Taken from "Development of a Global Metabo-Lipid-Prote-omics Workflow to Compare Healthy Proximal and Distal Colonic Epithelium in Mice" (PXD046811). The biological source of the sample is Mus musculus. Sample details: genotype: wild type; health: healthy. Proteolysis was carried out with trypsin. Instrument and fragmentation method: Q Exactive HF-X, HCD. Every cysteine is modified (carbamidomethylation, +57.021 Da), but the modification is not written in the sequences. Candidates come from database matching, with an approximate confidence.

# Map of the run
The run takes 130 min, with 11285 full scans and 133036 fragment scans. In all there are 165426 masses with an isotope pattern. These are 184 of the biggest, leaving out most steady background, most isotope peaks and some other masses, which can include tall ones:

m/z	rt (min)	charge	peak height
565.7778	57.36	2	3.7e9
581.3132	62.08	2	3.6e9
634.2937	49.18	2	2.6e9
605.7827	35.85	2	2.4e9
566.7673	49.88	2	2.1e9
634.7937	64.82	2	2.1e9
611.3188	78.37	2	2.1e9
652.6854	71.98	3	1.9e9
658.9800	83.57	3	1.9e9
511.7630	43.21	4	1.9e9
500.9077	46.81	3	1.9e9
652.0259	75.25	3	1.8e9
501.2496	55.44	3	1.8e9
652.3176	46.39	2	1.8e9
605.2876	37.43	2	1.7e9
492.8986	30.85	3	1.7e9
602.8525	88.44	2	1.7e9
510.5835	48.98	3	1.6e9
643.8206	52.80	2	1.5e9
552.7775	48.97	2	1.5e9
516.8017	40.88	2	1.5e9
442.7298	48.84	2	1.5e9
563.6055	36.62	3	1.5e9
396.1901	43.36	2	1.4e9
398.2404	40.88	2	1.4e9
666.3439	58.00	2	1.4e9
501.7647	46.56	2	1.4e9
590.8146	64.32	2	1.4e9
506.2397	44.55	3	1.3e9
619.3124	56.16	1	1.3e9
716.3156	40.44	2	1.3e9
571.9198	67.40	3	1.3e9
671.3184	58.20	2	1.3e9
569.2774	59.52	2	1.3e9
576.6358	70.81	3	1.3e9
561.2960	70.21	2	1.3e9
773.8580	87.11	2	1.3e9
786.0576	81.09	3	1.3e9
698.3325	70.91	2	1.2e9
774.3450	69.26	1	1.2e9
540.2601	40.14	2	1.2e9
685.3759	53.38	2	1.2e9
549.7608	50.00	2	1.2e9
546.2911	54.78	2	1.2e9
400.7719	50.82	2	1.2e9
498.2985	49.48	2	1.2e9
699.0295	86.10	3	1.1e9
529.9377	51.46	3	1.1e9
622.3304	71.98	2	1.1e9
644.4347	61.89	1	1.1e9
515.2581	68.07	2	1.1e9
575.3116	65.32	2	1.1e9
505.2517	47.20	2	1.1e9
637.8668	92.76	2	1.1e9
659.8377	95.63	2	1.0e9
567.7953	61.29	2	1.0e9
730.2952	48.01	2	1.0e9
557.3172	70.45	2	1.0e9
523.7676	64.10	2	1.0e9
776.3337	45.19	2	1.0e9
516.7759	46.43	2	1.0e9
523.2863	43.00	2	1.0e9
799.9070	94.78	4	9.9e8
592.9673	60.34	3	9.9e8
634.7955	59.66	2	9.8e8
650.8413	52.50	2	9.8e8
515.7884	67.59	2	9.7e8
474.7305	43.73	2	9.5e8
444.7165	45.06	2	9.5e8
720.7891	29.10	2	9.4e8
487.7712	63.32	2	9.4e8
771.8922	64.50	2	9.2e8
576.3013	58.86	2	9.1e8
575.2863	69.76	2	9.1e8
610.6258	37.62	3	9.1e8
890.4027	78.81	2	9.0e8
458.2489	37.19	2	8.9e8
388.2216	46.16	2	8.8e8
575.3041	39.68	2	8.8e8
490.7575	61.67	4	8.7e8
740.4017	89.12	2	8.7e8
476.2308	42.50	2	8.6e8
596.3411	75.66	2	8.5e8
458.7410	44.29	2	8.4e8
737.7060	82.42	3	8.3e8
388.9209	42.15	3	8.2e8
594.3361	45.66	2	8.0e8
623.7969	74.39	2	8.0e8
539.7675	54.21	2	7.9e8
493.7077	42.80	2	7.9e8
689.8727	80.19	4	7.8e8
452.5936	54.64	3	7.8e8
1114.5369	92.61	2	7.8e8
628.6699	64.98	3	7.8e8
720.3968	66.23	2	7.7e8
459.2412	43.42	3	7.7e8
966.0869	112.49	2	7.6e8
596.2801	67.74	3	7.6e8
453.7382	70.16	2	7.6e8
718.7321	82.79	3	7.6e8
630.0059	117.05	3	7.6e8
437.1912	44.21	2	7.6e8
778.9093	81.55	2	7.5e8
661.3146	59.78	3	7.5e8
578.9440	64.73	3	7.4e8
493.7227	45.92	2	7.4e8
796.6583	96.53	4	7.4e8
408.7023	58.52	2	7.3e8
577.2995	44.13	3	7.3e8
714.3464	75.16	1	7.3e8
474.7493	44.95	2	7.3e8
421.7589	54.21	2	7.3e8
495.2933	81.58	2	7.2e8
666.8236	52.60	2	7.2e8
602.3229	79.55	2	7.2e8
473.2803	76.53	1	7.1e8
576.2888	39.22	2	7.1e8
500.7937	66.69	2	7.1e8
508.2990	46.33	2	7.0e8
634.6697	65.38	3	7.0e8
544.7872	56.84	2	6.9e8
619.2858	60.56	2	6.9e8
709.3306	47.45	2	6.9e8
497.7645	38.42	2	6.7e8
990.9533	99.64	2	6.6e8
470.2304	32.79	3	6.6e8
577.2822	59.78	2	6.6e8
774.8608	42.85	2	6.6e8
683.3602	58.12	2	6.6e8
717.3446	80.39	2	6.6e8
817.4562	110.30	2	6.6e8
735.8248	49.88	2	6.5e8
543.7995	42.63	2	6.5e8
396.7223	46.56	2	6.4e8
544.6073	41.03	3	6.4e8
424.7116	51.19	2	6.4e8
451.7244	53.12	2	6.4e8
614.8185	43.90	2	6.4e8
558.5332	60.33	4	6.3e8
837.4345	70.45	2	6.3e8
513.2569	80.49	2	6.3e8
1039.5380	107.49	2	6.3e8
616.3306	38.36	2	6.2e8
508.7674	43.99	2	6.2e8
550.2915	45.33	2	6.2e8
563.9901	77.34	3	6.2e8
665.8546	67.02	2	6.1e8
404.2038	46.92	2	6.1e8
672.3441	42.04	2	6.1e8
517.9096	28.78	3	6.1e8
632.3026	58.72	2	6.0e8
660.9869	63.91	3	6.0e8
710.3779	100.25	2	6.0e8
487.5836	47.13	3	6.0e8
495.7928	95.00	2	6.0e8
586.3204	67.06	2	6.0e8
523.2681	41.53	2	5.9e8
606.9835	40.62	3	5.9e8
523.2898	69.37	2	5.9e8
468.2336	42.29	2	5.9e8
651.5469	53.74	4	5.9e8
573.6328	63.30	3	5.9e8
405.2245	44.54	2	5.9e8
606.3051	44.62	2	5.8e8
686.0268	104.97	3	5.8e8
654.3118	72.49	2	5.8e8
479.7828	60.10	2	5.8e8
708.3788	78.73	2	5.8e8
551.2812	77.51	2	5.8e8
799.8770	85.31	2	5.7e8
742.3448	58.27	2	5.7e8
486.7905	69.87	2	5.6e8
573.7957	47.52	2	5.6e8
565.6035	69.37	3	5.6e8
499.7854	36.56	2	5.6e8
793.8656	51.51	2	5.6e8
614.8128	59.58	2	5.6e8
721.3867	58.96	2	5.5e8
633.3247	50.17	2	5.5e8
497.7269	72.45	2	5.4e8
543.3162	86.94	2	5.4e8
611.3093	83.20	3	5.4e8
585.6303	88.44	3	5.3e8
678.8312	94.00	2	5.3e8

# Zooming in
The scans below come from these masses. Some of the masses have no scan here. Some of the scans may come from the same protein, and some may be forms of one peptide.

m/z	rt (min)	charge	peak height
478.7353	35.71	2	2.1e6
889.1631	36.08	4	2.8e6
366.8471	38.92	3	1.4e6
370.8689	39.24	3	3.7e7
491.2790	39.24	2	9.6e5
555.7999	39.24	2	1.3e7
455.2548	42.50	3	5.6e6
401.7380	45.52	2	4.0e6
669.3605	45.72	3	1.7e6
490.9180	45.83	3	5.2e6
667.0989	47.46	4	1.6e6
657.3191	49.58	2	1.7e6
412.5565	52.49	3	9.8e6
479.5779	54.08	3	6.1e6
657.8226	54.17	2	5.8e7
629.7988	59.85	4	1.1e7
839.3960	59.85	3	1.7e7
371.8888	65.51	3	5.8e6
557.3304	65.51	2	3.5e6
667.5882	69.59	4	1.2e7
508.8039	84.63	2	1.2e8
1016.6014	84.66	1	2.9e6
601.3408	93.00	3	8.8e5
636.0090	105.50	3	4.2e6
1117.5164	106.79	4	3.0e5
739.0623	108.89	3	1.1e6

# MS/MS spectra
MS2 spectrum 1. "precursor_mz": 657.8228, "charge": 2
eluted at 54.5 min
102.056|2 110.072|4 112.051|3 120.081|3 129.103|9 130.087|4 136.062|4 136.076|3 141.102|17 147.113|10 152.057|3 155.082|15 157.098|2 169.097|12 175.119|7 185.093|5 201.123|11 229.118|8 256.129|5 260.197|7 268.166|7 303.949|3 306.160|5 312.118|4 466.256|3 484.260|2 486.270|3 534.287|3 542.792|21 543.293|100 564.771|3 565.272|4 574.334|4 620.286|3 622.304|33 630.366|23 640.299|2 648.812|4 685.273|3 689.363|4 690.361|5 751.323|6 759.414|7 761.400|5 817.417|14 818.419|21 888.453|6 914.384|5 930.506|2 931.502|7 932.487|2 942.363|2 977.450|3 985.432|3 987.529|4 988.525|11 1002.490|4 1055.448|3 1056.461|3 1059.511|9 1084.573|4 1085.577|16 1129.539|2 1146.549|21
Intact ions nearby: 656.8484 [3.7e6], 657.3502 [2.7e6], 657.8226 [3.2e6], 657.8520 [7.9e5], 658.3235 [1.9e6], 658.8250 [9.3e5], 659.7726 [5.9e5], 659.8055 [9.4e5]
First choice: APSGNEEPCLLK (0.99)
From: Filamin-C (Flnc, Q8VHX6)
Labelled peaks: 102.056 imm(E) | 129.103 y1-H2O | 130.087 y1-NH3 | 141.102 a2 | 147.113 y1 | 169.097 b2 | 256.129 b3 | 260.197 y2 | 484.260 internal PCLL | 564.771 y10-H2O(2+) | 622.304 y11(2+) | 630.366 y5 | 648.812 precursor-H2O(2+) | 685.273 b7 | 759.414 y6 | 888.453 y7 | 942.363 b9 | 1002.490 y8 | 1055.448 b10 | 1059.511 y9 | 1146.549 y10

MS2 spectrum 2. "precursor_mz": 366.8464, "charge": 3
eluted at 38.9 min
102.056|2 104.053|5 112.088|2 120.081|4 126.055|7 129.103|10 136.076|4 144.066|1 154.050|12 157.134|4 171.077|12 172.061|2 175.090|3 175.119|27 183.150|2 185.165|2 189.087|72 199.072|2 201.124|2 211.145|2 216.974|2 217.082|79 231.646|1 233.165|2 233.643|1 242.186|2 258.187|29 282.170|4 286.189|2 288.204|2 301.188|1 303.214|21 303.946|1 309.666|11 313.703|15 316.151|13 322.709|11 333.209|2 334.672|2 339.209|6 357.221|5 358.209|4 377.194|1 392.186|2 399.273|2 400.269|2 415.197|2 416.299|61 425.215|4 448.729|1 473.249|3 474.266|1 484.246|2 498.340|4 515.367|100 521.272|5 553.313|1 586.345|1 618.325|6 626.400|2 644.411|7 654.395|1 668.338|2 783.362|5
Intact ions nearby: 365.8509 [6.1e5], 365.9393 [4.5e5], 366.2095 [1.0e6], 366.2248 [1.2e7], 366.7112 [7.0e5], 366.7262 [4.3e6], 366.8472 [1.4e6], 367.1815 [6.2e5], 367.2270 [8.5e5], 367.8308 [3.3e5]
First choice: MAIDDKYSR (0.90)
From: U4/U6.U5 tri-snRNP-associated protein 1 (Sart1, Q9Z315)
Labelled peaks: 104.053 imm(M) | 112.088 imm(R-NH3) | 136.076 imm(Y) | 175.090 a2 | 175.119 y1 | 334.672 y5(2+) | 392.186 y6(2+) | 425.215 y3 | 448.729 y7(2+) | 484.246 y8(2+) | 553.313 y4 | 668.338 y5 | 783.362 y6

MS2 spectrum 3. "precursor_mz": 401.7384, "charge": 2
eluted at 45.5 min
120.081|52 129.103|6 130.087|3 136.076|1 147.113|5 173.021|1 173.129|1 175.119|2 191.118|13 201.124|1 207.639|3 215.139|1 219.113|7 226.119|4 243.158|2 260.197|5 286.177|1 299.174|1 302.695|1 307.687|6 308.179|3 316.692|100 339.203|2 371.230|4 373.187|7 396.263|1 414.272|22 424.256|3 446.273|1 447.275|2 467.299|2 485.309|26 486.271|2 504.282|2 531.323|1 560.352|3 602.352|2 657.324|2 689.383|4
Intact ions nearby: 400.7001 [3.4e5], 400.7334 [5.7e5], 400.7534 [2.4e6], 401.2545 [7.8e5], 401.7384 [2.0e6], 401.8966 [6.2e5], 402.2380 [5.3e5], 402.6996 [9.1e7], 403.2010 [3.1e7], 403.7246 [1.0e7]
First choice: LSALVDGK (0.75); or ISALVDGK (0.15)
From: Non-selective voltage-gated ion channel VDAC2 (Vdac2, Q60930) (or a close relative)
Labelled peaks for the leading candidate: 129.103 y1-H2O | 130.087 y1-NH3 | 147.113 y1 | 173.129 a2 | 201.124 b2 | 602.352 y6 | 689.383 y7

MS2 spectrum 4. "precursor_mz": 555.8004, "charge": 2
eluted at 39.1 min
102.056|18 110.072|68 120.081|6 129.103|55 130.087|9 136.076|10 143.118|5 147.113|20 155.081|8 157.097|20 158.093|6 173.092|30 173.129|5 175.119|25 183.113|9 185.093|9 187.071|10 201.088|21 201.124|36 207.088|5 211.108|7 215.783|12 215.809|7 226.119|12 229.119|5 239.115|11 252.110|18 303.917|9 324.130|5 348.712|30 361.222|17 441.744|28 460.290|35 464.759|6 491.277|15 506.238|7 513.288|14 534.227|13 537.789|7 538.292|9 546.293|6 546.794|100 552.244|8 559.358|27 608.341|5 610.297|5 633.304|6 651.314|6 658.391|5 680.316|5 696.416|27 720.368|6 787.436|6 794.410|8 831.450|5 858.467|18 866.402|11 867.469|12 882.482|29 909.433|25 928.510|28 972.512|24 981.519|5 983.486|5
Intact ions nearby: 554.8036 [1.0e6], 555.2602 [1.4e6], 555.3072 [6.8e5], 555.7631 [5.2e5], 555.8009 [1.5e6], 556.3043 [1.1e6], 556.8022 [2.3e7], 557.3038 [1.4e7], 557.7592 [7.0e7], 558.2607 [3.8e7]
First choice: EVGEHVVSVR (0.99)
From: Filamin-C (Flnc, Q8VHX6)
Labelled peaks: 102.056 a1 | 110.072 imm(H) | 129.103 internal VG-CO | 157.097 internal VG | 158.093 y1-NH3 | 175.119 y1 | 187.071 internal GE | 201.124 a2 | 211.108 b2-H2O | 229.119 b2 | 324.130 internal GEH | 348.712 y6(2+) | 361.222 y3 | 441.744 y8(2+) | 460.290 y4 | 491.277 y9(2+) | 534.227 b5-H2O | 546.794 precursor-H2O(2+) | 552.244 b5 | 559.358 y5 | 633.304 b6-H2O | 651.314 b6 | 696.416 y6 | 882.482 y8

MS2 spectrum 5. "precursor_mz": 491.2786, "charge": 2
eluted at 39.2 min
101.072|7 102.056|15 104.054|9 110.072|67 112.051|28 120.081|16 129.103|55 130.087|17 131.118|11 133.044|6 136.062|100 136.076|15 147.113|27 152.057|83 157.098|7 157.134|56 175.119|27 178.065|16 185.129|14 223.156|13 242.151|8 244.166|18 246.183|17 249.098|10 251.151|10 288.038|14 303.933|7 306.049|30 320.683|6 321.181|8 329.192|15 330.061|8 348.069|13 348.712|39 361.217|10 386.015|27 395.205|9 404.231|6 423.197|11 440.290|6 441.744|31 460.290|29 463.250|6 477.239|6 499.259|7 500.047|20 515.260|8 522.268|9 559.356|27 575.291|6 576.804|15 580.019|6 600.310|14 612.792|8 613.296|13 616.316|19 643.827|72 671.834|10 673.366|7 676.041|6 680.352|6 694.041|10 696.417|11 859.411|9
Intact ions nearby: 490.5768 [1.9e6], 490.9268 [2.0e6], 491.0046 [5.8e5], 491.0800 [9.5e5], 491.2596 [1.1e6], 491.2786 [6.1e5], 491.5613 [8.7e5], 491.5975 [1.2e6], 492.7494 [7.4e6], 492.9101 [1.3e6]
Relative to scan 4, this peptide measures about 129.04 Da lighter. The two peak together, so the shorter may have broken off the longer in the ion source. The peaks in common include that scan's y1, y3, y4, y5, y6, y6(2+) and y8(2+). Shifted by that mass: that scan's b5 to 423.197 (b4 here), b6 to 522.268 (b5 here).
First choice: VGEHVVSVR (0.99)
From: Filamin-C (Flnc, Q8VHX6)
Labelled peaks: 102.056 imm(E) | 110.072 imm(H) | 129.103 a2 | 157.098 b2 | 175.119 y1 | 348.712 y6(2+) | 361.217 y3 | 395.205 a4 | 404.231 y7-H2O(2+) | 423.197 b4 | 441.744 y8(2+) | 460.290 y4 | 522.268 b5 | 559.356 y5 | 696.417 y6

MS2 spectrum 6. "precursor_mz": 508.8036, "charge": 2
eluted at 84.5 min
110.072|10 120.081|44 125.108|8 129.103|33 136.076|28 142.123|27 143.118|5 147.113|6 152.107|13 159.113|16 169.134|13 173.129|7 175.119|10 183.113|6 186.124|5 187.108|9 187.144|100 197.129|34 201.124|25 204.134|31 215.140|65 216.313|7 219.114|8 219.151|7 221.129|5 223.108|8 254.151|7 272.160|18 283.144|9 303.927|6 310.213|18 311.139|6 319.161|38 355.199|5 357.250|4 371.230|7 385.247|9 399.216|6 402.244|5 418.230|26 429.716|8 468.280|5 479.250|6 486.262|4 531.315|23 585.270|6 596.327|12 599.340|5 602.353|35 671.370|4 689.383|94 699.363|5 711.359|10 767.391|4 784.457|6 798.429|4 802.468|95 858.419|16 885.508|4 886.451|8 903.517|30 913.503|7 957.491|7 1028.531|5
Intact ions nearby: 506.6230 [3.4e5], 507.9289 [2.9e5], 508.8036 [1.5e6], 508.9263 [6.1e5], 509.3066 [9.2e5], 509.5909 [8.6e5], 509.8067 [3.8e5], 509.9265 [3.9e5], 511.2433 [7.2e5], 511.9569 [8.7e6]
First choice: LTLSALVDGK (0.99)
From: Non-selective voltage-gated ion channel VDAC2 (Vdac2, Q60930)
Labelled peaks: 129.103 y1-H2O | 147.113 y1 | 173.129 internal LS-CO | 183.113 internal LS-H2O | 186.124 y2-H2O | 187.108 y2-NH3 | 187.144 a2 | 197.129 b2-H2O | 201.124 internal LS | 204.134 y2 | 215.140 b2 | 254.151 internal LSA-H2O | 272.160 internal LSA | 310.213 b3-H2O | 319.161 y3 | 371.230 internal SALV | 385.247 internal LSAL | 418.230 y4 | 468.280 b5-H2O | 531.315 y5 | 602.353 y6 | 671.370 y7-H2O | 689.383 y7 | 784.457 y8-H2O | 802.468 y8 | 885.508 y9-H2O | 903.517 y9
Apparently also in the isolation window: VSYFAVFDGHGGIR (3+, m/z 508.93): 175.119 y1 | 402.244 y4 | 596.327 y6 | 711.359 y7 | 858.419 y8 | 957.491 y9 | 1028.531 y10

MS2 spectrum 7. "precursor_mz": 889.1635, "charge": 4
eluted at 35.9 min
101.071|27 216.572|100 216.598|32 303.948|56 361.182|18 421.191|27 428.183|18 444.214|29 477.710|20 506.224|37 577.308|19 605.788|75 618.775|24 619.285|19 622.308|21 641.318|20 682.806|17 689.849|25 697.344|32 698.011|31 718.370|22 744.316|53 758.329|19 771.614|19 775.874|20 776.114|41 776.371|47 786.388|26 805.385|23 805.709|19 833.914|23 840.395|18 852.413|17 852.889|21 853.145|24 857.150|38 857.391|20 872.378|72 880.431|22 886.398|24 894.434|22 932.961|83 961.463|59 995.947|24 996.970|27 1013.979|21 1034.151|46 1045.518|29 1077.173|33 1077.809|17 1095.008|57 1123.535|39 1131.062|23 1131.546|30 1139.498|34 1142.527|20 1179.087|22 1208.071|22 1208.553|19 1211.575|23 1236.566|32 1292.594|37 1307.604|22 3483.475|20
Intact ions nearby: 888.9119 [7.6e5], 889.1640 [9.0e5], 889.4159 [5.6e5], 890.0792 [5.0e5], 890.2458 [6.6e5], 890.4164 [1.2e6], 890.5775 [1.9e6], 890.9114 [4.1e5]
First choice: no reliable match

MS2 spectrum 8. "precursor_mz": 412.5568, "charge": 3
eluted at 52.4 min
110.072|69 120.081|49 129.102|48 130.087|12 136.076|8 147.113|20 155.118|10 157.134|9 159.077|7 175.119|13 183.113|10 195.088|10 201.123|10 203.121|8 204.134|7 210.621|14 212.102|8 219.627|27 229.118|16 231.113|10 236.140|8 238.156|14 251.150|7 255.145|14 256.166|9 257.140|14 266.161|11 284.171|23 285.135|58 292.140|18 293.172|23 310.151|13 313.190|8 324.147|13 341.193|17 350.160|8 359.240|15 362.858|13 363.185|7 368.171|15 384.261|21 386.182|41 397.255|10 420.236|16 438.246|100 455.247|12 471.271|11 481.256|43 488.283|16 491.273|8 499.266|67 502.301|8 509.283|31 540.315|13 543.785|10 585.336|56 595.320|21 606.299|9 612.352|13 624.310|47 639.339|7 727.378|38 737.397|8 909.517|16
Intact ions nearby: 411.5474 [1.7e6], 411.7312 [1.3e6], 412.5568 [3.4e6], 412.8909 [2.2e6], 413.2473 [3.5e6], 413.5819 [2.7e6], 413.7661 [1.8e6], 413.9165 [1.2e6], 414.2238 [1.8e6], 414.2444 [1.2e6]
First choice: HFTILDAPGHK (0.99)
From: Eukaryotic peptide chain release factor GTP-binding subunit ERF3A (Gspt1, Q8R050) (or a close relative)
Labelled peaks: 110.072 imm(H) | 120.081 imm(F) | 129.102 y1-H2O | 130.087 y1-NH3 | 147.113 y1 | 195.088 internal GH | 201.123 internal LD-CO | 219.627 y4(2+) | 229.118 internal LD | 255.145 y5(2+) | 257.140 a2 | 266.161 y2-H2O | 284.171 y2 | 285.135 b2 | 292.140 internal PGH | 341.193 y3 | 368.171 b3-H2O | 386.182 b3 | 420.236 y4-H2O | 438.246 y4 | 471.271 a4 | 481.256 b4-H2O | 499.266 b4 | 509.283 y5 | 606.299 y6-H2O | 612.352 b5 | 624.310 y6 | 727.378 b6 | 737.397 y7

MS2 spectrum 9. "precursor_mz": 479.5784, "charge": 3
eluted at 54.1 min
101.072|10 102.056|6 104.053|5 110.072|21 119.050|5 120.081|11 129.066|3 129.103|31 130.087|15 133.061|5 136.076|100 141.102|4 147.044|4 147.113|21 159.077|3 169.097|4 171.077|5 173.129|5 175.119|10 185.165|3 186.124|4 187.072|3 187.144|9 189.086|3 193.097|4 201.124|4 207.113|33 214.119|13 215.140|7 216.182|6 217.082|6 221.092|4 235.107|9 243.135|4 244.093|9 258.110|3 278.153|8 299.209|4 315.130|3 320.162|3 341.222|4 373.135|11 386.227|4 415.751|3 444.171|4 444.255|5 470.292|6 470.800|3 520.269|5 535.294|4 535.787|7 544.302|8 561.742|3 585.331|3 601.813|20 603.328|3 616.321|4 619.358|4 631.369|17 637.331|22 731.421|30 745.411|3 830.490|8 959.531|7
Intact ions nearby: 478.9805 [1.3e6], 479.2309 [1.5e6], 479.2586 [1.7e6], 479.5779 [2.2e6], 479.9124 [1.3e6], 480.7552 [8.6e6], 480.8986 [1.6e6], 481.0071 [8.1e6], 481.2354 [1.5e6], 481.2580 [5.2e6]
First choice: YADQEVPRSPFK (0.99)
From: Filamin-C (Flnc, Q8VHX6)
Labelled peaks: 101.072 imm(Q) | 102.056 imm(E) | 120.081 imm(F) | 129.103 y1-H2O | 130.087 y1-NH3 | 136.076 imm(Y) | 147.113 y1 | 159.077 internal AD-CO | 187.072 internal AD | 207.113 a2 | 235.107 b2 | 244.093 internal DQ | 258.110 internal QE | 315.130 internal ADQ | 373.135 internal DQE | 415.751 y7(2+) | 444.171 internal ADQE | 535.294 y9-H2O(2+) | 535.787 y9-NH3(2+) | 544.302 y9(2+) | 601.813 y10(2+) | 637.331 y11(2+) | 731.421 y6 | 830.490 y7 | 959.531 y8

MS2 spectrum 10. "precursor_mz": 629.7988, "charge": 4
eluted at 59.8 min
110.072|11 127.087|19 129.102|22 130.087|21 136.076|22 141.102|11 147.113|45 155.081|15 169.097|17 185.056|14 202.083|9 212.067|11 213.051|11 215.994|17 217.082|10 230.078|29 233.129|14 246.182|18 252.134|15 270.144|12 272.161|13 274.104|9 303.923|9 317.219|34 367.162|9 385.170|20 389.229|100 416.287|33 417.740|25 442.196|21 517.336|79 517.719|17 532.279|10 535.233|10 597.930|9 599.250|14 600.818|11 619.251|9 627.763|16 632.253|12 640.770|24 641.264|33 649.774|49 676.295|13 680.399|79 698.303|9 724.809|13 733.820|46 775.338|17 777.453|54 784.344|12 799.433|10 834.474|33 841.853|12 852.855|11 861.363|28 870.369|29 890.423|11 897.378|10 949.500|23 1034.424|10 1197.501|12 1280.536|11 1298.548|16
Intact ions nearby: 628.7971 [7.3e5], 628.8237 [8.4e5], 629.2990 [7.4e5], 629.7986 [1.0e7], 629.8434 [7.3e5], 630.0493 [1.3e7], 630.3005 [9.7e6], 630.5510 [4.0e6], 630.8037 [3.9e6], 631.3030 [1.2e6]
First choice: DNGDGTHTVHYTPATDGPYTVAVK (0.99)
From: Filamin-C (Flnc, Q8VHX6)
Labelled peaks: 110.072 imm(H) | 127.087 internal GP-CO | 129.102 y1-H2O | 130.087 y1-NH3 | 136.076 imm(Y) | 141.102 internal PA-CO | 147.113 y1 | 155.081 internal GP | 169.097 internal PA | 202.083 a2 | 212.067 b2-H2O | 213.051 b2-NH3 | 217.082 internal TD | 230.078 b2 | 246.182 y2 | 252.134 internal TPA-H2O | 270.144 internal TPA | 272.161 internal TVA | 274.104 internal DGT | 317.219 y3 | 385.170 internal PATD | 389.229 y7(2+) | 416.287 y4 | 417.740 y8(2+) | 442.196 internal PATDG | 517.336 y5 | 517.719 b10(2+) | 532.279 internal PYTVA | 599.250 b11(2+) | 600.818 y12-H2O(2+) | 640.770 b12-H2O(2+) | 641.264 b12-NH3(2+) | 649.774 b12(2+) | 680.399 y6 | 698.303 b13(2+) | 724.809 b14-H2O(2+) | 733.820 b14(2+) | 775.338 b15-H2O(2+) | 777.453 y7 | 784.344 b15(2+) | 834.474 y8 | 841.853 b16(2+) | 861.363 b17-H2O(2+) | 870.369 b17(2+) | 897.378 b9 | 949.500 y9 | 1034.424 b10 | 1197.501 b11 | 1280.536 b12-H2O | 1298.548 b12

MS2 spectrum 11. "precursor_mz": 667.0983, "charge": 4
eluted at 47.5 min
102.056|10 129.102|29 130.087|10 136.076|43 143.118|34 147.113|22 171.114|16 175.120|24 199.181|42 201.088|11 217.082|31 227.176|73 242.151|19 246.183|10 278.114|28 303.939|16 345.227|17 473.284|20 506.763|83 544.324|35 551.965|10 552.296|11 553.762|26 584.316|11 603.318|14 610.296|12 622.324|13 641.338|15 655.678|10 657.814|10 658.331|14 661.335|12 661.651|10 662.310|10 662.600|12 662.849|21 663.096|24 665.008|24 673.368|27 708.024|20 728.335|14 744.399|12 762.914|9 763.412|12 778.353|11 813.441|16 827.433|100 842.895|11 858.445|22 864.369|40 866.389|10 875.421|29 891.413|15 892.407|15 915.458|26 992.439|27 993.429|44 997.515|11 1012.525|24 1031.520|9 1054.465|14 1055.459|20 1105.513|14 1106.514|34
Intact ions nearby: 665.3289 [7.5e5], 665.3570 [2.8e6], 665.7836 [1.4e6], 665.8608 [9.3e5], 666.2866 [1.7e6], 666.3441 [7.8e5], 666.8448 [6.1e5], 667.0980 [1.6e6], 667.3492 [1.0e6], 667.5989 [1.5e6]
First choice: MTSPSRRPIPCKLEPGGGAEAQAVR (0.90)
From: Filamin-C (Flnc, Q8VHX6)
Labelled peaks: 102.056 imm(E) | 175.120 y1 | 345.227 y3 | 473.284 y4 | 506.763 y11(2+) | 544.324 y5 | 551.965 b14(3+) | 552.296 b14(3+)+i | 584.316 b15(3+) | 603.318 b16(3+) | 622.324 b17(3+) | 641.338 b18(3+) | 662.600 precursor-H2O(4+) | 662.849 precursor-NH3(4+) | 663.096 precursor-NH3(4+)+i | 665.008 b19(3+) | 673.368 y6 | 708.024 b20(3+) | 744.399 y7 | 762.914 b13(2+) | 763.412 b13(2+)+i | 827.433 b14(2+) | 858.445 y9 | 915.458 y10 | 1012.525 y11

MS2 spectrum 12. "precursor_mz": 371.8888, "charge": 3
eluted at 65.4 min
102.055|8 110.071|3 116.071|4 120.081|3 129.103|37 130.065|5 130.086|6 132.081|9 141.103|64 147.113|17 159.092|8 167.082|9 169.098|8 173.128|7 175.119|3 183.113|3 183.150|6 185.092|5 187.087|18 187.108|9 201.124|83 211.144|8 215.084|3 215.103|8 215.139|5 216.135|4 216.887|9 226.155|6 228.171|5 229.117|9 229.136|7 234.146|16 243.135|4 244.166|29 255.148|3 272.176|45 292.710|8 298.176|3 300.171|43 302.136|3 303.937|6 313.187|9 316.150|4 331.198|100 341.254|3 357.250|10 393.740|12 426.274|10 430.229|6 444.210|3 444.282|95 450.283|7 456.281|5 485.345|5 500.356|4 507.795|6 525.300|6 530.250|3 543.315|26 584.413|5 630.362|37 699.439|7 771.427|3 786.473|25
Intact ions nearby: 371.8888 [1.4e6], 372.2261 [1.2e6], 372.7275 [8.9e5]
First choice: VDISDVKIPK (0.99)
From: Large ribosomal subunit protein eL6 (Rpl6, P47911)
Labelled peaks: 129.103 y1-H2O | 130.086 y1-NH3 | 147.113 y1 | 187.108 a2 | 215.103 b2 | 226.155 y2-H2O | 244.166 y2 | 292.710 y5(2+) | 357.250 y3 | 393.740 y7(2+) | 450.283 y8(2+) | 485.345 y4 | 507.795 y9(2+) | 530.250 b5 | 584.413 y5 | 699.439 y6 | 786.473 y7

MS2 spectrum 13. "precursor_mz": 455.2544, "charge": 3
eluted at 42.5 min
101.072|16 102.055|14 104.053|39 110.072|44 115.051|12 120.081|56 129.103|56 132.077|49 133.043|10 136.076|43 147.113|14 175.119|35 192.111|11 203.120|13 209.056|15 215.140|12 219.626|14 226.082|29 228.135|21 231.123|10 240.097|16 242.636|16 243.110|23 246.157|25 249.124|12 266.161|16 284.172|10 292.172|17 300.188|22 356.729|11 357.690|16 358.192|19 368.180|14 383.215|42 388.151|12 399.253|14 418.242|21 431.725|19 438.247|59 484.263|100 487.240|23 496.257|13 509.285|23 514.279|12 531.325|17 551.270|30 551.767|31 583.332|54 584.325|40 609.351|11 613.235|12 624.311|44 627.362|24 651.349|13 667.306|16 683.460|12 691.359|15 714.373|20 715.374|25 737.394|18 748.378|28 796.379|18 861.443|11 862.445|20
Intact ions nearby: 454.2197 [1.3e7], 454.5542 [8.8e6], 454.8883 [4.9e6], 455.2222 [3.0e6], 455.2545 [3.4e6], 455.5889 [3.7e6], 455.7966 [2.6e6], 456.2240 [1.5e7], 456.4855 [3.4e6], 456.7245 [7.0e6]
Relative to scan 8, this peptide measures about 128.09 Da heavier. The peaks in common include that scan's y1, y2, y4, y4(2+), y5, y6 and y7. Moved by the same mass: that scan's b3 to 514.279 (b4 here), b4 to 627.362 (b5 here).
First choice: KHFTILDAPGHK (0.99)
From: Eukaryotic peptide chain release factor GTP-binding subunit ERF3A (Gspt1, Q8R050) (or a close relative)
Labelled peaks: 110.072 imm(H) | 120.081 imm(F) | 129.103 y1-H2O | 147.113 y1 | 219.626 y4(2+) | 266.161 b2 | 284.172 y2 | 438.247 y4 | 509.285 y5 | 514.279 b4 | 609.351 b5-H2O | 624.311 y6 | 627.362 b5 | 737.394 y7
Apparently also in the isolation window: NQQEFMVTHAR (3+, m/z 454.22): 175.119 y1 | 243.110 b2 | 246.157 y2 | 383.215 y3 | 484.263 y4 | 583.332 y5 | 714.373 y6 | 861.443 y7

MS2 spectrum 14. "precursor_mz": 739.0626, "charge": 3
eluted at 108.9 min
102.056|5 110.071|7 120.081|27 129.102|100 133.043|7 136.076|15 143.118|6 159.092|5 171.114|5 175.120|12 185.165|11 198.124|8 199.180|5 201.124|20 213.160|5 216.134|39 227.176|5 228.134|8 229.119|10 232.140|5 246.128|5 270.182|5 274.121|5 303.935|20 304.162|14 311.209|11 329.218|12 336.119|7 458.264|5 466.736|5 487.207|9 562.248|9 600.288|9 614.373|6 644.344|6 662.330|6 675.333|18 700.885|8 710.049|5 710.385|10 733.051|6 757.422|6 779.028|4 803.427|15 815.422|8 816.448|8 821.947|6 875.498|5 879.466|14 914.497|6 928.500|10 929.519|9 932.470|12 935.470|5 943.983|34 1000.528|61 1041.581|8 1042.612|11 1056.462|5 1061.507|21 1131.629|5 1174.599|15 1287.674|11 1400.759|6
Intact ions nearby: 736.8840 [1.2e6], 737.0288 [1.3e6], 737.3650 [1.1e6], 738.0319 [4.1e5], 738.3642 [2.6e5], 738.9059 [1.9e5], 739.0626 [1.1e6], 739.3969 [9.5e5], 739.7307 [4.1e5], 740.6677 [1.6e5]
First choice: SKLEDEILLLEEKLEEER (0.99)
From: Melanoma inhibitory activity protein 2 (Mia2, Q91ZV0)
Labelled peaks: 102.056 imm(E) | 175.120 y1 | 198.124 b2-H2O | 199.180 internal IL-CO | 216.134 b2 | 227.176 internal IL | 304.162 y2 | 311.209 b3-H2O | 329.218 b3 | 458.264 b4 | 466.736 y7(2+) | 487.207 internal LEDE | 562.248 y4 | 644.344 y10(2+) | 675.333 y5 | 700.885 y11(2+) | 710.049 y17(3+) | 710.385 y17(3+)+i | 733.051 precursor-H2O(3+) | 757.422 y12(2+) | 803.427 y6 | 815.422 b7 | 821.947 y13(2+) | 879.466 y14(2+) | 928.500 b8 | 932.470 y7 | 935.470 y15-NH3(2+) | 943.983 y15(2+) | 1000.528 y16(2+) | 1041.581 b9 | 1061.507 y8 | 1174.599 y9 | 1287.674 y10 | 1400.759 y11

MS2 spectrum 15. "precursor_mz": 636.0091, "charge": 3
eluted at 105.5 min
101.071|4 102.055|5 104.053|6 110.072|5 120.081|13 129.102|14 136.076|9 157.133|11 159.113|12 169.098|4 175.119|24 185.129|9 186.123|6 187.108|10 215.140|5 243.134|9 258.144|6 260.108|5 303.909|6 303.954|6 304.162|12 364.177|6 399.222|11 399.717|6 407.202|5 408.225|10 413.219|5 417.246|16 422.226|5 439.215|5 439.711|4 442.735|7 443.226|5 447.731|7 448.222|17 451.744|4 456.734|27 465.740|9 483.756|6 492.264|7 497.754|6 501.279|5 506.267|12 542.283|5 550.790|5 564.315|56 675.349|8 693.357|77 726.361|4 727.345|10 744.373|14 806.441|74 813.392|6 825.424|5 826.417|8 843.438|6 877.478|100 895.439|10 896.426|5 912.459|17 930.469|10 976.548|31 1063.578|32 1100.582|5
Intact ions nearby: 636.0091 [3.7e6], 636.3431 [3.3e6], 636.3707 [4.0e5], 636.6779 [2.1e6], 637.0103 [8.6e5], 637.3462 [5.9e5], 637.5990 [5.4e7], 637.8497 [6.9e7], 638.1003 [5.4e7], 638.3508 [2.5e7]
First choice: QMKLENVSVALEFLER (0.99)
From: Filamin-C (Flnc, Q8VHX6)
Labelled peaks: 101.071 a1 | 102.055 imm(E) | 104.053 imm(M) | 120.081 imm(F) | 157.133 internal AL-CO | 159.113 internal VS-CO | 169.098 internal VS-H2O | 175.119 y1 | 185.129 internal AL | 187.108 internal VS | 215.140 internal LE-CO | 243.134 internal LE | 258.144 internal SVA | 260.108 b2 | 304.162 y2 | 364.177 b6-NH3(2+) | 413.219 b7-H2O(2+) | 417.246 y3 | 422.226 b7(2+) | 456.734 b8-H2O(2+) | 465.740 b8(2+) | 506.267 b9-H2O(2+) | 542.283 b10-NH3(2+) | 550.790 b10(2+) | 564.315 y4 | 675.349 y5-H2O | 693.357 y5 | 726.361 b6-H2O | 727.345 b6-NH3 | 744.373 b6 | 806.441 y6 | 825.424 b7-H2O | 826.417 b7-NH3 | 843.438 b7 | 877.478 y7 | 912.459 b8-H2O | 930.469 b8 | 976.548 y8 | 1063.578 y9 | 1100.582 b10

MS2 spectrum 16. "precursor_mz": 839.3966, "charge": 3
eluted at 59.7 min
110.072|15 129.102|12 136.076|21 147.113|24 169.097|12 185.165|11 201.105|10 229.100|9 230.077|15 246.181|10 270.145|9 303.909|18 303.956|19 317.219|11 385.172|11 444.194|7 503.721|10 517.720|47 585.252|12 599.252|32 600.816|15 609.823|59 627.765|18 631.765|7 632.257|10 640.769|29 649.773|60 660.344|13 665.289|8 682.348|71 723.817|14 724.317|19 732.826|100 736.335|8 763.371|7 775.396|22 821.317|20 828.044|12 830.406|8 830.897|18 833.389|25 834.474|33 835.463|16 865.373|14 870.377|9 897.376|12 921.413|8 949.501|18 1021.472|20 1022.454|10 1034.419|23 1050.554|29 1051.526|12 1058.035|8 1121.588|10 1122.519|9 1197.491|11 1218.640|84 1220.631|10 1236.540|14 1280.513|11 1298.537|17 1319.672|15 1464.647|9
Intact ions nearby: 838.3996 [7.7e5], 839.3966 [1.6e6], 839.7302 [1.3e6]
The same neutral mass as scan 10, at another charge and at about the same time. Shared peaks include scan 10's b12, b12(2+), b17(2+), y1, y2, y3, y8 and y9.
First choice: DNGDGTHTVHYTPATDGPYTVAVK (0.99)
From: Filamin-C (Flnc, Q8VHX6)
Labelled peaks: 110.072 imm(H) | 129.102 y1-H2O | 136.076 imm(Y) | 147.113 y1 | 169.097 internal PA | 230.077 b2 | 246.181 y2 | 270.145 internal TPA | 317.219 y3 | 385.172 internal PATD | 517.720 b10(2+) | 599.252 b11(2+) | 600.816 y12-H2O(2+) | 609.823 y12(2+) | 640.769 b12-H2O(2+) | 649.773 b12(2+) | 660.344 y13(2+) | 833.389 precursor-H2O(3+) | 834.474 y8 | 870.377 b17(2+) | 897.376 b9 | 949.501 y9 | 1034.419 b10 | 1050.554 y10 | 1058.035 y20(2+) | 1121.588 y11 | 1197.491 b11 | 1218.640 y12 | 1280.513 b12-H2O | 1298.537 b12 | 1319.672 y13

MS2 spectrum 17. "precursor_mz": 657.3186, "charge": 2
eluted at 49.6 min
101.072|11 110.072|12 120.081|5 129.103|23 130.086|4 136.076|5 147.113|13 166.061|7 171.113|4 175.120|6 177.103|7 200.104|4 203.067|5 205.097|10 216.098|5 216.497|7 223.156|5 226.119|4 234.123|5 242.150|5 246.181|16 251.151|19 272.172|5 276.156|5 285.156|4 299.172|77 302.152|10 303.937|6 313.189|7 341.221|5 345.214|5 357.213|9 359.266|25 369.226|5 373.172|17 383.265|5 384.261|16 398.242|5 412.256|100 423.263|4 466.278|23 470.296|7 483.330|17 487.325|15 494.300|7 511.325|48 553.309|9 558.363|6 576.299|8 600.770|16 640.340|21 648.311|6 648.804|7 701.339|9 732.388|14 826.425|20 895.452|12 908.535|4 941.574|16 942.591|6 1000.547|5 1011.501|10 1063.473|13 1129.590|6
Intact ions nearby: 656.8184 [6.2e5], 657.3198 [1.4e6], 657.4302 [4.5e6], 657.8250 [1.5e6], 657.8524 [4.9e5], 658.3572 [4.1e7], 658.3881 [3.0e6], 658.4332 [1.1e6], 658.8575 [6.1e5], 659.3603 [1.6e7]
First choice: SDVGQWSSPPPR with an M+1 precursor (0.90)
From: Complement decay-accelerating factor, GPI-anchored (Cd55, Q61475)
Labelled peaks: 101.072 imm(Q) | 175.120 y1 | 203.067 b2 | 272.172 y2 | 369.226 y3 | 466.278 y4 | 553.309 y5 | 640.340 y6 | 648.311 precursor-NH3(2+) | 826.425 y7 | 1011.501 y9

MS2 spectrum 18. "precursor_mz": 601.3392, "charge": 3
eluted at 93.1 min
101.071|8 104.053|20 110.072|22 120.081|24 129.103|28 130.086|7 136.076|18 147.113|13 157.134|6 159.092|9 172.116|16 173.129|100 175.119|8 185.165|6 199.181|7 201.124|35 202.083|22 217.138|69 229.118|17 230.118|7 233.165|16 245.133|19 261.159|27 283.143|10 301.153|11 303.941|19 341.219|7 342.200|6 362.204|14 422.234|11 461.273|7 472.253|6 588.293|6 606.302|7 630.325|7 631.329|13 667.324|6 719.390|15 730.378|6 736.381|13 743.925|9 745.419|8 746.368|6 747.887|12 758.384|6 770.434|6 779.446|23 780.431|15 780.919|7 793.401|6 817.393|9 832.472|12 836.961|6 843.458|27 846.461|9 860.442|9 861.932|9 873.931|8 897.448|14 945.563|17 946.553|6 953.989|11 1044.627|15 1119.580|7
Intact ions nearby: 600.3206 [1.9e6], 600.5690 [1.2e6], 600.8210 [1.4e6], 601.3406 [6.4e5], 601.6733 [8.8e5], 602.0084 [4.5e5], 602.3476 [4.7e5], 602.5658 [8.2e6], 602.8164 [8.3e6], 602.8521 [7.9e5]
First choice: MLASQNIVLILCGNKK (0.99)
From: Ras-related protein Rab-4A (Rab4a, P56371)
Labelled peaks: 101.071 imm(Q) | 104.053 imm(M) | 129.103 y1-H2O | 130.086 y1-NH3 | 147.113 y1 | 217.138 a2 | 245.133 b2 | 606.302 y5 | 719.390 y6 | 743.925 y13(2+) | 758.384 b7 | 770.434 y14-H2O(2+) | 779.446 y14(2+) | 832.472 y7 | 945.563 y8 | 1044.627 y9

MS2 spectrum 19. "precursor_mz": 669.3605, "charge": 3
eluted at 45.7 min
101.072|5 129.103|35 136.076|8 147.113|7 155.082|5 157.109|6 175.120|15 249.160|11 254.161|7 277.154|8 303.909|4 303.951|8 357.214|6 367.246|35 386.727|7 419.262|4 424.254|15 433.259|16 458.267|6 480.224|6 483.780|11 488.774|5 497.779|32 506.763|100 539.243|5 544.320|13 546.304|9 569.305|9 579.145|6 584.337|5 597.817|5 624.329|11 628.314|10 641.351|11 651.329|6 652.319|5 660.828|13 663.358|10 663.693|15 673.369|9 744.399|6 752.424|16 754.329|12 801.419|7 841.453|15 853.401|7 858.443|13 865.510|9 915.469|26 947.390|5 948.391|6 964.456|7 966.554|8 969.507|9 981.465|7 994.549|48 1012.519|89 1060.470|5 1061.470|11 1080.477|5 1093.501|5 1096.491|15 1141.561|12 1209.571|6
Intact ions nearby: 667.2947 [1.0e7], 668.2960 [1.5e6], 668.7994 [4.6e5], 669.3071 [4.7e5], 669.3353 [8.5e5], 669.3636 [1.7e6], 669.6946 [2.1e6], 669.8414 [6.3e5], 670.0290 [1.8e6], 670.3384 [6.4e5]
Against scan 11, this peptide measures about 659.30 Da lighter. The peaks in common include that scan's y1, y5, y6, y7, y9, y10, y11 and y11(2+). Moved by the same mass, divided by the ion's charge: that scan's b13(2+) to 433.259 (b7(2+) here), b14(2+) to 497.779 (b8(2+) here).
First choice: RPIPCKLEPGGGAEAQAVR (0.99)
From: Filamin-C (Flnc, Q8VHX6)
Labelled peaks: 101.072 imm(Q) | 155.082 internal PG | 157.109 y1-H2O | 175.120 y1 | 254.161 b2 | 367.246 b3 | 424.254 b7-H2O(2+) | 433.259 b7(2+) | 488.774 b8-H2O(2+) | 497.779 b8(2+) | 506.763 y11(2+) | 544.320 y5 | 546.304 b9(2+) | 624.329 b5 | 628.314 internal PCKLE | 663.358 precursor-H2O(3+) | 663.693 precursor-H2O(3+)+i | 673.369 y6 | 744.399 y7 | 752.424 b6 | 801.419 y8 | 858.443 y9 | 865.510 b7 | 915.469 y10 | 966.554 a8 | 994.549 b8 | 1012.519 y11 | 1141.561 y12

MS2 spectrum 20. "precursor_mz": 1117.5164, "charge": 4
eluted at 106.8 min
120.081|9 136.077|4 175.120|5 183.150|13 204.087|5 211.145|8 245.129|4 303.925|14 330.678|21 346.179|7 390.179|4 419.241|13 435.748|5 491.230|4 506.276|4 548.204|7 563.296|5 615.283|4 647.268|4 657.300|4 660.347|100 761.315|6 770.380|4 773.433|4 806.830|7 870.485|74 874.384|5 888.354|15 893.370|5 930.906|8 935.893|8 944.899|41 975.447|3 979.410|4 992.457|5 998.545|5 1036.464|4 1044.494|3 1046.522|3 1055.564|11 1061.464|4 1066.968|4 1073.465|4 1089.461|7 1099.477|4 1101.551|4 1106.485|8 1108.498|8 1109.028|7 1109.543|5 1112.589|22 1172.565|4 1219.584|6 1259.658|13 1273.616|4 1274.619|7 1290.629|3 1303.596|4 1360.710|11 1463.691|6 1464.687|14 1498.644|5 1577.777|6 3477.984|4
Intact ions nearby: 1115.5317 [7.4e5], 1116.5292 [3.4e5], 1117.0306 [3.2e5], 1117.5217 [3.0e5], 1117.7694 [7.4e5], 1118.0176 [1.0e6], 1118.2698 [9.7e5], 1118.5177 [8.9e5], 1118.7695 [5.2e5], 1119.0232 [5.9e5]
First choice: MSCKDNKDGSCTVEYIPFTPGDYDVNITFGGQPIPGSPFR (0.90)
From: Filamin-C (Flnc, Q8VHX6)
Labelled peaks: 120.081 imm(F) | 136.077 imm(Y) | 175.120 y1 | 183.150 internal IP-CO | 211.145 internal IP | 245.129 y4-NH3(2+) | 330.678 y6(2+) | 346.179 internal PFT | 390.179 internal FGGQ | 419.241 y3 | 435.748 y8(2+) | 506.276 y4 | 548.204 internal PGDYD | 563.296 y5 | 615.283 internal PFTPGD | 647.268 internal PGDYDV | 660.347 y6 | 773.433 y7 | 806.830 b14(2+) | 870.485 y8 | 888.354 b15(2+) | 935.893 b16-H2O(2+) | 944.899 b16(2+) | 979.410 b8 | 998.545 y9 | 1036.464 b27(3+) | 1055.564 y10 | 1066.968 b18(2+) | 1109.028 y21-NH3(2+) | 1112.589 y11 | 1259.658 y12 | 1360.710 y13

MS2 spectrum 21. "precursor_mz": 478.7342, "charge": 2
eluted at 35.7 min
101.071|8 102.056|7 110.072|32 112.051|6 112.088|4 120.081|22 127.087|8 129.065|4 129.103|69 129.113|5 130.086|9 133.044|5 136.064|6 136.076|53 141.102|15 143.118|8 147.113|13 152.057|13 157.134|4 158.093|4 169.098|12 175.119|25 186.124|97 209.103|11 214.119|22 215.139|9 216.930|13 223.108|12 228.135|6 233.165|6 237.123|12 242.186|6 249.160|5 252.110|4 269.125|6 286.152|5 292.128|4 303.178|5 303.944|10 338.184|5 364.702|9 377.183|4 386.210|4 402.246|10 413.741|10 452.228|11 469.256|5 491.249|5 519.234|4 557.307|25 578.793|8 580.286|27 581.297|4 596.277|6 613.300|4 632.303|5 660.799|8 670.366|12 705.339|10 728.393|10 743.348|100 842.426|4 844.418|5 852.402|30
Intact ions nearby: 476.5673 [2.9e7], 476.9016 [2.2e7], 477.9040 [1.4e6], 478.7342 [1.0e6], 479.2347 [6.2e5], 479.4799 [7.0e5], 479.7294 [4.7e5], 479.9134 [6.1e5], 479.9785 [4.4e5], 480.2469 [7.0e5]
First choice: NVYQNYR (0.99)
From: Exocyst complex component 8 (Exoc8, Q6PGF7)
Labelled peaks: 101.071 imm(Q) | 112.088 imm(R-NH3) | 129.113 imm(R) | 136.076 imm(Y) | 158.093 y1-NH3 | 175.119 y1 | 186.124 a2 | 214.119 b2 | 338.184 y2 | 377.183 b3 | 452.228 y3 | 580.286 y4 | 743.348 y5 | 842.426 y6

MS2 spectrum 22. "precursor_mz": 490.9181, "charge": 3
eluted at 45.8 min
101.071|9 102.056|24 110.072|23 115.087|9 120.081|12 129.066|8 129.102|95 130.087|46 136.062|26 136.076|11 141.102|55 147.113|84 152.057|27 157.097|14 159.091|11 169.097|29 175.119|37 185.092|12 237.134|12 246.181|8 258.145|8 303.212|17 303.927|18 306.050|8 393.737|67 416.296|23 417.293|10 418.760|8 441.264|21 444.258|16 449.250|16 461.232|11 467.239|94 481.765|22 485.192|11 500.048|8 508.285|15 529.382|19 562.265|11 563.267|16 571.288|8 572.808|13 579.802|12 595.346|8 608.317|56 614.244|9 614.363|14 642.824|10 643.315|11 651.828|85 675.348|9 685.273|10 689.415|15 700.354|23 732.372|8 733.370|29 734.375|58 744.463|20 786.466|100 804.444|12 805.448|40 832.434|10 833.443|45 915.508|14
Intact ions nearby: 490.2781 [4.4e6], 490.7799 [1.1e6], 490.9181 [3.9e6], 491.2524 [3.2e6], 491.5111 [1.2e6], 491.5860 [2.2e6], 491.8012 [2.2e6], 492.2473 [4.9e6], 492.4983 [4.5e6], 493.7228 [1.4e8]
Compared with scan 1, this peptide measures about 156.10 Da heavier. The peaks in common include that scan's b2 and b7. Moved by the same mass, divided by the ion's charge: that scan's y1 to 303.212 (y2 here), y2 to 416.296 (y3 here), y5 to 786.466 (y6 here), y6 to 915.508 (y7 here), y11(2+) to 700.354 (y12(2+) here).
First choice: APSGNEEPCLLKR (0.99)
From: Filamin-C (Flnc, Q8VHX6)
Labelled peaks: 102.056 imm(E) | 141.102 a2 | 169.097 b2 | 175.119 y1 | 303.212 y2 | 393.737 y6(2+) | 416.296 y3 | 449.250 y7-H2O(2+) | 467.239 y12(3+) | 529.382 y4 | 571.288 y9-NH3(2+) | 579.802 y9(2+) | 608.317 y10(2+) | 614.244 internal PSGNEE | 642.824 y11-H2O(2+) | 643.315 y11-NH3(2+) | 651.828 y11(2+) | 685.273 b7 | 689.415 y5 | 700.354 y12(2+) | 786.466 y6 | 915.508 y7

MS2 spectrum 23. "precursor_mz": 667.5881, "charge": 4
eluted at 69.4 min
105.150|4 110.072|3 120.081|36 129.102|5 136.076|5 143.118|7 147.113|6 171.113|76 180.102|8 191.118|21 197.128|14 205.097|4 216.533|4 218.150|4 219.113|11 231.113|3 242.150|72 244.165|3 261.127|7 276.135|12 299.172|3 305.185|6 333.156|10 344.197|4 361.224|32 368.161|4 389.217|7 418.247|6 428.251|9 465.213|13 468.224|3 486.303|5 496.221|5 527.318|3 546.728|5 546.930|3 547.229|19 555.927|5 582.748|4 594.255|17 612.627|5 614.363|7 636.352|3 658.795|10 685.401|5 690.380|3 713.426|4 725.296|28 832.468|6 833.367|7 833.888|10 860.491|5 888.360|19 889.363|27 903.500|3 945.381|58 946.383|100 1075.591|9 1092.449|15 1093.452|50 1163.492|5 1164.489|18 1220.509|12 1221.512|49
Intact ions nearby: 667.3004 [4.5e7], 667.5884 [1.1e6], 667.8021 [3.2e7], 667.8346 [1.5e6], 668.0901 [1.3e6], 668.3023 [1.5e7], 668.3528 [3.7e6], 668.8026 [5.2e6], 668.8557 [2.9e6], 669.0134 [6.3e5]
First choice: CTYRPVMEGPHTVHVAFAGAPITR (0.90)
From: Filamin-C (Flnc, Q8VHX6)
Labelled peaks: 110.072 imm(H) | 120.081 imm(F) | 136.076 imm(Y) | 299.172 y6-NH3(2+) | 486.303 y4 | 555.927 b14(3+) | 612.627 b16(3+) | 614.363 y6 | 685.401 y7 | 832.468 y8 | 903.500 y9
Apparently also in the isolation window: IGAFGYMECSAK (2+, m/z 667.30): 147.113 y1 | 171.113 b2 | 218.150 y2 | 242.150 b3 | 305.185 y3 | 389.217 b4 | 465.213 y4 | 594.255 y5 | 725.296 y6 | 888.360 y7 | 945.381 y8 | 1092.449 y9 | 1163.492 y10 | 1220.509 y11

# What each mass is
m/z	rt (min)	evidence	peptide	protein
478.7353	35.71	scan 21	NVYQNYR	Exoc8
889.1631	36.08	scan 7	unknown	-
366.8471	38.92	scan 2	MAIDDKYSR	Sart1
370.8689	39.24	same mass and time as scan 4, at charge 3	EVGEHVVSVR	Flnc
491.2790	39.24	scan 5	VGEHVVSVR	Flnc
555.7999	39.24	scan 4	EVGEHVVSVR	Flnc
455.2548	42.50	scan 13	KHFTILDAPGHK	Gspt1 (or a close relative)
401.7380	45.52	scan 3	LSALVDGK (I or L uncertain)	Vdac2 (or a close relative)
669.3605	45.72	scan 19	RPIPCKLEPGGGAEAQAVR	Flnc
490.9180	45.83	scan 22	APSGNEEPCLLKR	Flnc
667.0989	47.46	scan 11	MTSPSRRPIPCKLEPGGGAEAQAVR	Flnc
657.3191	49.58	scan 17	SDVGQWSSPPPR with an M+1 precursor	Cd55
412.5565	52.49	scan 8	HFTILDAPGHK	Gspt1 (or a close relative)
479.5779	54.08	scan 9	YADQEVPRSPFK	Flnc
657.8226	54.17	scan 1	APSGNEEPCLLK	Flnc
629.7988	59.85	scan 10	DNGDGTHTVHYTPATDGPYTVAVK	Flnc
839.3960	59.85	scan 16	DNGDGTHTVHYTPATDGPYTVAVK	Flnc
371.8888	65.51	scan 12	VDISDVKIPK	Rpl6
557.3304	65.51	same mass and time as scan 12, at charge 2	VDISDVKIPK	Rpl6
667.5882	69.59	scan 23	CTYRPVMEGPHTVHVAFAGAPITR	Flnc
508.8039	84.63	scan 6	LTLSALVDGK	Vdac2
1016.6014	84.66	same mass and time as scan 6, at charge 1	LTLSALVDGK	Vdac2
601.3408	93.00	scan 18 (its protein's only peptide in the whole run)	MLASQNIVLILCGNKK	Rab4a (rests on one peptide)
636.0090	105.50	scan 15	QMKLENVSVALEFLER	Flnc
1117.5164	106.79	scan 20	MSCKDNKDGSCTVEYIPFTPGDYDVNITFGGQPIPGSPFR	Flnc
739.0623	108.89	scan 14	SKLEDEILLLEEKLEEER	Mia2

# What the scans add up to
- Scans 1, 4, 5, 9, 10, 11, 15, 16, 19, 20, 22 and 23: 11 peptides of Filamin-C (Flnc, Q8VHX6). These scans cover residues 95-110, 439-462, 1004-1028, 1396-1435, 1496-1531, 1984-1996 and 2010-2019 of its 2726 residues.
- Scans 3 and 6: 2 peptides of Non-selective voltage-gated ion channel VDAC2 (Vdac2, Q60930). These scans cover residues 269-278 of its 295 residues. 1 of the peptides could also come from a close relative.
- Scans 8 and 13: 2 peptides of Eukaryotic peptide chain release factor GTP-binding subunit ERF3A (Gspt1, Q8R050). These scans cover residues 289-300 of its 636 residues. Each could also come from a close relative.